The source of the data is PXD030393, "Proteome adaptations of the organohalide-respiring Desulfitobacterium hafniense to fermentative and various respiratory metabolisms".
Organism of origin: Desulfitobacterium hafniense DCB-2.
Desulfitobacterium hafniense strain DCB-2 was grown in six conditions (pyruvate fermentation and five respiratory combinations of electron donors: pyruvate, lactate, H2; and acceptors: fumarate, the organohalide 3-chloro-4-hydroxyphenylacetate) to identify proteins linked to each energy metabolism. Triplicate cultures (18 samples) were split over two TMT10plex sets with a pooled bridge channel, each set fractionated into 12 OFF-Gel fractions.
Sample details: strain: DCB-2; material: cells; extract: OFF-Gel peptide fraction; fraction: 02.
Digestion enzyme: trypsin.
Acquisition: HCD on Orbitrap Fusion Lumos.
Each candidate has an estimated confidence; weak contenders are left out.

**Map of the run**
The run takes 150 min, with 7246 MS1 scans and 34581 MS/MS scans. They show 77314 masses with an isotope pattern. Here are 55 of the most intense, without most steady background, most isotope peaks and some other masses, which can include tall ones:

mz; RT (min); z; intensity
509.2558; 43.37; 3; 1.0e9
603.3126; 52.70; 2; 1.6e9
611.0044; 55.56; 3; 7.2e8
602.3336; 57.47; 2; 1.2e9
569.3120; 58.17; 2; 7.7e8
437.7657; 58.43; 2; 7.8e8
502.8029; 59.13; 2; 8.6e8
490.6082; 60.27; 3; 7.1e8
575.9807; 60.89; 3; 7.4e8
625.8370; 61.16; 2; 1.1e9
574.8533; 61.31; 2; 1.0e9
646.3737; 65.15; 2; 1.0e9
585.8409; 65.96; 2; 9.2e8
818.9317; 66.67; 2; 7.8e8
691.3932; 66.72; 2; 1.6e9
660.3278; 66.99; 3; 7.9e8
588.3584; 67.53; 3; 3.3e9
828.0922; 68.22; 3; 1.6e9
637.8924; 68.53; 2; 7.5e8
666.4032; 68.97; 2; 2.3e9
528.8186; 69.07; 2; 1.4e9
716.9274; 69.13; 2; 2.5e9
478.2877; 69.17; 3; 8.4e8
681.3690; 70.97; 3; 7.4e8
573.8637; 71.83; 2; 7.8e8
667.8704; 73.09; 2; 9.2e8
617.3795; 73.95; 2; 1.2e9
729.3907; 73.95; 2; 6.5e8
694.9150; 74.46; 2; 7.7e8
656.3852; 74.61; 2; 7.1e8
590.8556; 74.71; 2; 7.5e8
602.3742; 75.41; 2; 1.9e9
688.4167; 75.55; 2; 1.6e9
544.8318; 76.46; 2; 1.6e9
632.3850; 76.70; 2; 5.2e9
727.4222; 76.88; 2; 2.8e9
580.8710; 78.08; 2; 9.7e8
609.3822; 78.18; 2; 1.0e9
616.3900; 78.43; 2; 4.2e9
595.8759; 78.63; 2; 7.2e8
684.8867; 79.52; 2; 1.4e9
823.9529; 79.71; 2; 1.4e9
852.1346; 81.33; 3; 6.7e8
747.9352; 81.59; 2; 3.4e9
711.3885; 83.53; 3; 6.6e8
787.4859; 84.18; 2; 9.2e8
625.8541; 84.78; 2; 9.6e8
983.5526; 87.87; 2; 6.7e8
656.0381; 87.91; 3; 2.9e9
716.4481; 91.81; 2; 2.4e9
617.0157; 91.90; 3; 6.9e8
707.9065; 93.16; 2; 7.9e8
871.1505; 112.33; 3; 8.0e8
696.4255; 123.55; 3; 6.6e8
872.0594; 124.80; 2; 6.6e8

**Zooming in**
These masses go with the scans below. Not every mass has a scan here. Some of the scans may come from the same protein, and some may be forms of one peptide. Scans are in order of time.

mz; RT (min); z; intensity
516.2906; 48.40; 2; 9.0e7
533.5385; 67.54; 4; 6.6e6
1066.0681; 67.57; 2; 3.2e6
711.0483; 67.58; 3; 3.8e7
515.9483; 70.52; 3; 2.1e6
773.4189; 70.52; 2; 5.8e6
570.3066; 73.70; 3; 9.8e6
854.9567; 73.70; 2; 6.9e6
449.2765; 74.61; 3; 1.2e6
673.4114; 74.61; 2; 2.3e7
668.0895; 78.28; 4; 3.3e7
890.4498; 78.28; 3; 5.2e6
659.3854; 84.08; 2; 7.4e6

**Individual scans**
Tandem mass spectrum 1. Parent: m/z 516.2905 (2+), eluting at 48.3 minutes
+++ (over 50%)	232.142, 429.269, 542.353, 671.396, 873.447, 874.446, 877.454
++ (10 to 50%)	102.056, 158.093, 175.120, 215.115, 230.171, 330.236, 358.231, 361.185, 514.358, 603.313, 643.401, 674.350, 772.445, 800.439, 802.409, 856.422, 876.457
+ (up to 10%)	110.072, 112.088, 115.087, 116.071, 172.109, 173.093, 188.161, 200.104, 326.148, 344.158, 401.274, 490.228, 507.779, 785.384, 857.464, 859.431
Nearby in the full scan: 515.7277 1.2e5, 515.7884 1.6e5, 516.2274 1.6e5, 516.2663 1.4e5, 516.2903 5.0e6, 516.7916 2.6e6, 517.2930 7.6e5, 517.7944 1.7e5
Assignment: [TMT6plex]-QALEEGR
Posterior probability: 0.99
Also possible: none found
Source protein: Oxidoreductase domain protein (Dhaf_4503, B8FWK6)
Fragment annotation: {"y1": 175.120, "y2": 232.142, "y3": 361.185, "y4": 490.228, "y5": 603.313, "y6": 674.350, "b1": 358.231, "b2": 429.269, "b3": 542.353, "b4": 671.396, "b5": 800.439, "b6": 857.464, "y1-NH3": 158.093, "y2-NH3": 215.115, "y3-NH3": 344.158, "a1": 330.236, "a2": 401.274, "a3": 514.358, "a4": 643.401, "a5": 772.445, "precursor-NH3++": 507.779, "Imm-E": 102.056, "Imm-R-NH3": 112.088, "whole tag": 230.171}

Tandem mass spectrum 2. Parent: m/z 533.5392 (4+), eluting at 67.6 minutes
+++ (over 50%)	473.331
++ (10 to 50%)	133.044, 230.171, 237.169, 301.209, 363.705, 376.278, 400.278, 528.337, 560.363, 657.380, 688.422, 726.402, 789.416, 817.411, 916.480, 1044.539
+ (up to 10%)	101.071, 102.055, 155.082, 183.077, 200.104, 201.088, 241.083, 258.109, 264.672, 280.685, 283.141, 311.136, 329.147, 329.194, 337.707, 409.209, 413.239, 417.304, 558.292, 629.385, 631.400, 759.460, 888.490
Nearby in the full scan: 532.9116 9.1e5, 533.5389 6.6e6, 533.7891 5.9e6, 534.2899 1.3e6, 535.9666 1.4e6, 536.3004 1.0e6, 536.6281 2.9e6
Assignment: [TMT6plex]-AVQEC[Carbamidomethyl]VQAGAEAGASPK[TMT6plex]
Posterior probability: 0.99
Also possible: none found
Source protein: 2-hydroxy-3-oxopropionate reductase (Dhaf_1173, B8G116)
Fragment annotation: {"y1": 376.278, "y2": 473.331, "y2++": 237.169, "y3": 560.363, "y3++": 280.685, "y4": 631.400, "y5": 688.422, "y6": 759.460, "b1": 301.209, "b2": 400.278, "b3": 528.337, "b4": 657.380, "b5": 817.411, "b6": 916.480, "b7": 1044.539, "a4": 629.385, "a5": 789.416, "a6": 888.490, "int. AE-H2O": 183.077, "int. QA": 200.104, "int. AE": 201.088, "int. QE": 258.109, "int. AGAE": 329.147, "Imm-Q": 101.071, "Imm-E": 102.055, "Imm-C(cam)": 133.044, "whole tag": 230.171}

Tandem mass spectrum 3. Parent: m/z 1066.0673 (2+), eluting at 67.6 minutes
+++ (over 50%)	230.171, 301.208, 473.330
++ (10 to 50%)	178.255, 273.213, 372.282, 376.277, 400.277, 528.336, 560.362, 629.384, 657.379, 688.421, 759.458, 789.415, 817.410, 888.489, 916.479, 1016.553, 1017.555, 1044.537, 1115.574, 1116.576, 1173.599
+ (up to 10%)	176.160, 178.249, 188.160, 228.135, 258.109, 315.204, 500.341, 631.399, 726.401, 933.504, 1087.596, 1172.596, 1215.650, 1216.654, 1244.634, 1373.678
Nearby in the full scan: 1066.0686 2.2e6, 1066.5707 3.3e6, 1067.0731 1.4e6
The same neutral mass as scan 2, in a different charge state and at about the same time. Recurring here: that scan's b6, b7, y1, y2, y3, y4, y5 and y6.
Assignment: [TMT6plex]-AVQEC[Carbamidomethyl]VQAGAEAGASPK[TMT6plex]
Posterior probability: 0.99
Also possible: none found
Source protein: 2-hydroxy-3-oxopropionate reductase (Dhaf_1173, B8G116)
Fragment annotation: {"y1": 376.277, "y2": 473.330, "y3": 560.362, "y4": 631.399, "y5": 688.421, "y6": 759.458, "y9": 1016.553, "y10": 1087.596, "y11": 1215.650, "b1": 301.208, "b2": 400.277, "b3": 528.336, "b4": 657.379, "b5": 817.410, "b6": 916.479, "b7": 1044.537, "b8": 1115.574, "b9": 1172.596, "a1": 273.213, "a2": 372.282, "a3": 500.341, "a4": 629.384, "a5": 789.415, "a6": 888.489, "int. VQ": 228.135, "int. QE": 258.109, "whole tag": 230.171, "y9 isotope": 1017.555, "b8 isotope": 1116.576, "b9 isotope": 1173.599, "y11 isotope": 1216.654}

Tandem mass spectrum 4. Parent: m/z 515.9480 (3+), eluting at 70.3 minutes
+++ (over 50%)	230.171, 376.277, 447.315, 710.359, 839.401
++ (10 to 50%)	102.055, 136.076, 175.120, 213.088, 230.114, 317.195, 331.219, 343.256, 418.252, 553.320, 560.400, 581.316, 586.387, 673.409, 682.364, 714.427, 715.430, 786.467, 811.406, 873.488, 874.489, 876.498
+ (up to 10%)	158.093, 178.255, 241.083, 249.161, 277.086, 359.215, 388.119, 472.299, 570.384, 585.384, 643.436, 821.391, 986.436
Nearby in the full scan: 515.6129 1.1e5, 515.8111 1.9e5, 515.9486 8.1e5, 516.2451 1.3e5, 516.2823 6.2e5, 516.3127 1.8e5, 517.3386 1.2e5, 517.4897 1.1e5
Assignment: [TMT6plex]-TSYEEM[Oxidation]LAK[TMT6plex]
Posterior probability: 0.99
Also possible: none found
Source protein: Oxidoreductase domain protein (Dhaf_4503, B8FWK6)
Fragment annotation: {"y1": 376.277, "y2": 447.315, "y3": 560.400, "b1": 331.219, "b2": 418.252, "b3": 581.316, "b4": 710.359, "b5": 839.401, "b6": 986.436, "y4-CH4SO": 643.436, "b5-H2O": 821.391, "a3": 553.320, "a4": 682.364, "a5": 811.406, "int. EM[Oxidation]": 277.086, "Imm-E": 102.055, "Imm-Y": 136.076, "whole tag": 230.171}

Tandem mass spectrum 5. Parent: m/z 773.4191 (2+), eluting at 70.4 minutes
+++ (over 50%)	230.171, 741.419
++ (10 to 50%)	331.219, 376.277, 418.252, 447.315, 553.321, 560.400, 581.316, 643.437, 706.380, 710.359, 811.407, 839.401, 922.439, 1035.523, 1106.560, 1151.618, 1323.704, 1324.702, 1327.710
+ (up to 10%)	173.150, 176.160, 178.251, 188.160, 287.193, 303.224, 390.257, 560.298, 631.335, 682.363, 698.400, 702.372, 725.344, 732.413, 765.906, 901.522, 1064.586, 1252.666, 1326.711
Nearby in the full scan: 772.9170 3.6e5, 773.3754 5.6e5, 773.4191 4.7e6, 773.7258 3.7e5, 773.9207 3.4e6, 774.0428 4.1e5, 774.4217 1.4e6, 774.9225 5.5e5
The same neutral mass as scan 4, in a different charge state and at about the same time. The peaks in common include scan 4's b1, b2, b3, b4, b5, y1, y2 and y3.
Assignment: [TMT6plex]-TSYEEM[Oxidation]LAK[TMT6plex]
Posterior probability: 0.99
Also possible: none found
Source protein: Oxidoreductase domain protein (Dhaf_4503, B8FWK6)
Fragment annotation: {"y1": 376.277, "y2": 447.315, "y3": 560.400, "b1": 331.219, "b2": 418.252, "b3": 581.316, "b4": 710.359, "b5": 839.401, "y4-CH4SO": 643.437, "y6-CH4SO": 901.522, "y7-CH4SO": 1064.586, "y8-CH4SO": 1151.618, "b6-CH4SO": 922.439, "b7-CH4SO": 1035.523, "b8-CH4SO": 1106.560, "a1": 303.224, "a2": 390.257, "a3": 553.321, "a4": 682.363, "a5": 811.407, "precursor-CH4SO++": 741.419, "whole tag": 230.171}

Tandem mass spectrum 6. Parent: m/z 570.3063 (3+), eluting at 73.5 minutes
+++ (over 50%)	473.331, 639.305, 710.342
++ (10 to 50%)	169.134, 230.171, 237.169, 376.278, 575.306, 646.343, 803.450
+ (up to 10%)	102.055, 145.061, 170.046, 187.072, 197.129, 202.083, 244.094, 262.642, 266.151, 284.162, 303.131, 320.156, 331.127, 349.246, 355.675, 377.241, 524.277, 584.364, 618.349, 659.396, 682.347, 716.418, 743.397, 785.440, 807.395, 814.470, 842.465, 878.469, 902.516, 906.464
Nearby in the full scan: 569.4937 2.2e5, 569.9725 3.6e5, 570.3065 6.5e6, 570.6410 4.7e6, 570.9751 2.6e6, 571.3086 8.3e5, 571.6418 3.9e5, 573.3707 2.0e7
Assignment: [TMT6plex]-FM[Oxidation]DAPVSGGEPK[TMT6plex]
Posterior probability: 0.99
Also possible: none found
Source protein: 2-hydroxy-3-oxopropionate reductase (Dhaf_1173, B8G116)
Fragment annotation: {"y1": 376.278, "y2": 473.331, "y2++": 237.169, "y4": 659.396, "y5": 716.418, "y6": 803.450, "y7": 902.516, "b1": 377.241, "b2": 524.277, "b3": 639.305, "b4": 710.342, "b5": 807.395, "b6": 906.464, "y3-H2O": 584.364, "y6-H2O": 785.440, "b3-CH4SO": 575.306, "b4-CH4SO": 646.343, "b5-CH4SO": 743.397, "b6-CH4SO": 842.465, "a1": 349.246, "a4": 682.347, "a6": 878.469, "int. SG": 145.061, "int. PV-CO": 169.134, "int. DA": 187.072, "int. PV": 197.129, "int. SGG": 202.083, "int. GGE": 244.094, "int. PVS-H2O": 266.151, "int. PVS": 284.162, "int. SGGE": 331.127, "Imm-E": 102.055, "whole tag": 230.171}

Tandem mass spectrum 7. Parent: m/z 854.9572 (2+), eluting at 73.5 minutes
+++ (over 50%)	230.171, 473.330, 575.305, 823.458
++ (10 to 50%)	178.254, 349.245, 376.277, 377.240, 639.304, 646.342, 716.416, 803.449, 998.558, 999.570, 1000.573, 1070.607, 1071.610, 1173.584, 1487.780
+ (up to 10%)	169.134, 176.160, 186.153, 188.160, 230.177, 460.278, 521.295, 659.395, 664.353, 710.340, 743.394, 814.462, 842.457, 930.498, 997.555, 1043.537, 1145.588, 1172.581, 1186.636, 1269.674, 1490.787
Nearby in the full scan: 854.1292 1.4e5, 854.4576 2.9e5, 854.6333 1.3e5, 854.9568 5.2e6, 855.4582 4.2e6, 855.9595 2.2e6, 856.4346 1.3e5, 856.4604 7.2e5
The same neutral mass as scan 6, in a different charge state and at about the same time. Recurring here: scan 6's b1, b3, b4, y1, y2, y4, y5 and y6.
Assignment: [TMT6plex]-FM[Oxidation]DAPVSGGEPK[TMT6plex]
Posterior probability: 0.99
Also possible: none found
Source protein: 2-hydroxy-3-oxopropionate reductase (Dhaf_1173, B8G116)
Fragment annotation: {"y1": 376.277, "y2": 473.330, "y4": 659.395, "y5": 716.416, "y6": 803.449, "y8": 999.570, "y9": 1070.607, "b1": 377.240, "b3": 639.304, "b4": 710.340, "b2-CH4SO": 460.278, "b3-CH4SO": 575.305, "b4-CH4SO": 646.342, "b5-CH4SO": 743.394, "b9-CH4SO": 1043.537, "b10-CH4SO": 1172.581, "a1": 349.245, "whole tag": 230.171}

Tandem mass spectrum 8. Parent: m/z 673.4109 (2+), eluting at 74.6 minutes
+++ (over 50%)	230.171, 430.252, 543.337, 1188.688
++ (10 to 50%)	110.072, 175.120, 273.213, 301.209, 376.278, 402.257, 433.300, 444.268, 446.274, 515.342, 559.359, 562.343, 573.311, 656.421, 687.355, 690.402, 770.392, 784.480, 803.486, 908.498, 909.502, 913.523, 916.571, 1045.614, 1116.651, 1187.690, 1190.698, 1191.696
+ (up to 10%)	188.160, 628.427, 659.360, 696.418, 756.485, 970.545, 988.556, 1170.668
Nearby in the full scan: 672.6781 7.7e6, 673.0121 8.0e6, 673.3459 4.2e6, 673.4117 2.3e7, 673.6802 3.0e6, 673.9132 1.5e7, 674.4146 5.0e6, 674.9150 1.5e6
Assignment: [TMT6plex]-AEILQEGK[TMT6plex]
Posterior probability: 0.99
Also possible: none found
Source protein: 1-deoxy-D-xylulose-5-phosphate synthase (dxs, B8FQ45)
Fragment annotation: {"y1": 376.278, "y2": 433.300, "y3": 562.343, "y4": 690.402, "y5": 803.486, "y6": 916.571, "y7": 1045.614, "b1": 301.209, "b2": 430.252, "b3": 543.337, "b4": 656.421, "b5": 784.480, "b6": 913.523, "b7": 970.545, "a1": 273.213, "a2": 402.257, "a3": 515.342, "a4": 628.427, "a5": 756.485, "whole tag": 230.171}
Probable second peptide in the scan: [TMT6plex]-VDENM[Oxidation]PLM[Oxidation]EHISALR (3+), giving y1 175.120, b2 444.268, y4 446.274, y5 559.359, b3 573.311, b4 687.355, y6 696.418

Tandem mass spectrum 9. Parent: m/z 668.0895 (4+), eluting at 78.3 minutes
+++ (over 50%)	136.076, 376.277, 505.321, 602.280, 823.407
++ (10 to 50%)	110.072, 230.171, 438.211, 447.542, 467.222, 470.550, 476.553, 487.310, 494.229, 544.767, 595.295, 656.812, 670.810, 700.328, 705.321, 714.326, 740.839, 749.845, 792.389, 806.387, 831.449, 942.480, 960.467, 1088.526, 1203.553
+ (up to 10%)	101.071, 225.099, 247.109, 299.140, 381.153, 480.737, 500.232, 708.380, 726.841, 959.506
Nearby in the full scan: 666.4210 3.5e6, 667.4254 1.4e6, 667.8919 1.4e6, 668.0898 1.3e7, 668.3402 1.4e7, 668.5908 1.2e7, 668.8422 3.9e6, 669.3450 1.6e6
Assignment: [TMT6plex]-SYDLDHQDHSALVQYYEK[TMT6plex]
Posterior probability: 0.99
Also possible: none found
Source protein: 2-hydroxy-3-oxopropionate reductase (Dhaf_1173, B8G116)
Fragment annotation: {"y1": 376.277, "y2": 505.321, "y4": 831.449, "y5": 959.506, "b3": 595.295, "b4": 708.380, "b5": 823.407, "b6": 960.467, "b6++": 480.737, "b7": 1088.526, "b7++": 544.767, "b8": 1203.553, "b8++": 602.280, "b9++": 670.810, "b9+++": 447.542, "b10++": 714.326, "b10+++": 476.553, "b11++": 749.845, "b11+++": 500.232, "b12++": 806.387, "y2-H2O": 487.310, "y5-NH3": 942.480, "b10-H2O++": 705.321, "b11-H2O++": 740.839, "int. HS": 225.099, "int. DHQ": 381.153, "Imm-Q": 101.071, "Imm-H": 110.072, "Imm-Y": 136.076, "whole tag": 230.171}

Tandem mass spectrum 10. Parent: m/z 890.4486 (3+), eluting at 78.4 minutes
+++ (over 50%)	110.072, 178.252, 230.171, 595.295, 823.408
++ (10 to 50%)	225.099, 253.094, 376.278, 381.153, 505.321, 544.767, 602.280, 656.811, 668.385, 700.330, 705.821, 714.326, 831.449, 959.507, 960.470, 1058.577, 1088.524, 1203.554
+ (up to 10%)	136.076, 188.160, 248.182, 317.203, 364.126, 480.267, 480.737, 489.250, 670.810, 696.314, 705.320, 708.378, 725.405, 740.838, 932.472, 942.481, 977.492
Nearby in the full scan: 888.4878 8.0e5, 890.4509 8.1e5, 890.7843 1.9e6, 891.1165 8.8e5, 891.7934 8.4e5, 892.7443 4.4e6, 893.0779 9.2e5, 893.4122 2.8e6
The same neutral mass as scan 9, in a different charge state and at about the same time. The peaks in common include that scan's b8, b8++, b9++, b10++, y1, y2, y4 and y5.
Assignment: [TMT6plex]-SYDLDHQDHSALVQYYEK[TMT6plex]
Posterior probability: 0.99
Also possible: none found
Source protein: 2-hydroxy-3-oxopropionate reductase (Dhaf_1173, B8G116)
Fragment annotation: {"y1": 376.278, "y2": 505.321, "y3": 668.385, "y4": 831.449, "y5": 959.507, "y6": 1058.577, "b1": 317.203, "b2": 480.267, "b3": 595.295, "b4": 708.378, "b5": 823.408, "b6": 960.470, "b6++": 480.737, "b7": 1088.524, "b7++": 544.767, "b8": 1203.554, "b8++": 602.280, "b9++": 670.810, "b10++": 714.326, "y5-NH3": 942.481, "b10-H2O++": 705.320, "b11-H2O++": 740.838, "a6": 932.472, "int. HS": 225.099, "int. DH": 253.094, "int. DHQ": 381.153, "Imm-H": 110.072, "Imm-Y": 136.076, "whole tag": 230.171, "b10-H2O++ isotope": 705.821}

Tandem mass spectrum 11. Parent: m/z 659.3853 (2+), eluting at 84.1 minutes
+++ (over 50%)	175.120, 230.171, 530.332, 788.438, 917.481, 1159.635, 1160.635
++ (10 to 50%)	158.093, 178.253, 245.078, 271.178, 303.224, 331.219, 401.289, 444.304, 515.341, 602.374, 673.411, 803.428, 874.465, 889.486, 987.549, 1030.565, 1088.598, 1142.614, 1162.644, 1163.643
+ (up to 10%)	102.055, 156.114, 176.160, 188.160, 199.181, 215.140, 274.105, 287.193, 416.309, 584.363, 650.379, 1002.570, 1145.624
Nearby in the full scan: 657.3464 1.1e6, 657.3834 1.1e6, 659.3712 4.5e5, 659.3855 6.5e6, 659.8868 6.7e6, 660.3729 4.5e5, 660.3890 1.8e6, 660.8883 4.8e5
Assignment: [TMT6plex]-TLASADELIR
Posterior probability: 0.99
Also possible: none found
Source protein: Oxidoreductase domain protein (Dhaf_4503, B8FWK6)
Fragment annotation: {"y1": 175.120, "y3": 401.289, "y4": 530.332, "y7": 803.428, "y8": 874.465, "y9": 987.549, "b1": 331.219, "b2": 444.304, "b3": 515.341, "b4": 602.374, "b5": 673.411, "b6": 788.438, "b7": 917.481, "b8": 1030.565, "y1-NH3": 158.093, "y2-NH3": 271.178, "b4-H2O": 584.363, "a1": 303.224, "a2": 416.309, "a7": 889.486, "a8": 1002.570, "precursor-H2O++": 650.379, "int. DE": 245.078, "int. SAD": 274.105, "Imm-E": 102.055, "whole tag": 230.171}

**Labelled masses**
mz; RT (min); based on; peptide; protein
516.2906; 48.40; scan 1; [TMT6plex]-QALEEGR; Oxidoreductase domain protein (B8FWK6)
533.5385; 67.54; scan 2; [TMT6plex]-AVQEC[Carbamidomethyl]VQAGAEAGASPK[TMT6plex]; 2-hydroxy-3-oxopropionate reductase (B8G116)
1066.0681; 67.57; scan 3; [TMT6plex]-AVQEC[Carbamidomethyl]VQAGAEAGASPK[TMT6plex]; 2-hydroxy-3-oxopropionate reductase (B8G116)
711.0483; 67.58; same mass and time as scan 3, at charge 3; [TMT6plex]-AVQEC[Carbamidomethyl]VQAGAEAGASPK[TMT6plex]; 2-hydroxy-3-oxopropionate reductase (B8G116)
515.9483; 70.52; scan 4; [TMT6plex]-TSYEEM[Oxidation]LAK[TMT6plex]; Oxidoreductase domain protein (B8FWK6)
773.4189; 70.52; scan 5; [TMT6plex]-TSYEEM[Oxidation]LAK[TMT6plex]; Oxidoreductase domain protein (B8FWK6)
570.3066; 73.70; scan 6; [TMT6plex]-FM[Oxidation]DAPVSGGEPK[TMT6plex]; 2-hydroxy-3-oxopropionate reductase (B8G116)
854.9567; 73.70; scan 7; [TMT6plex]-FM[Oxidation]DAPVSGGEPK[TMT6plex]; 2-hydroxy-3-oxopropionate reductase (B8G116)
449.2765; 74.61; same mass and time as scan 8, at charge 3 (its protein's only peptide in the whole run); [TMT6plex]-AEILQEGK[TMT6plex]; dxs (rests on one peptide)
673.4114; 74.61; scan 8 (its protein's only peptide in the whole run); [TMT6plex]-AEILQEGK[TMT6plex]; dxs (rests on one peptide)
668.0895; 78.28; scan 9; [TMT6plex]-SYDLDHQDHSALVQYYEK[TMT6plex]; 2-hydroxy-3-oxopropionate reductase (B8G116)
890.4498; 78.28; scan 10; [TMT6plex]-SYDLDHQDHSALVQYYEK[TMT6plex]; 2-hydroxy-3-oxopropionate reductase (B8G116)
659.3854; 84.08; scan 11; [TMT6plex]-TLASADELIR; Oxidoreductase domain protein (B8FWK6)

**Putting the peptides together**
- Scans 1, 4, 5 and 11: 3 peptides of Oxidoreductase domain protein (Dhaf_4503, B8FWK6). These scans cover residues 55-63, 101-110 and 136-142 of its 345 residues.
- Scans 2, 3, 6, 7, 9 and 10: 3 peptides of 2-hydroxy-3-oxopropionate reductase (Dhaf_1173, B8G116). These scans cover residues 35-51, 115-126 and 269-286 of its 296 residues.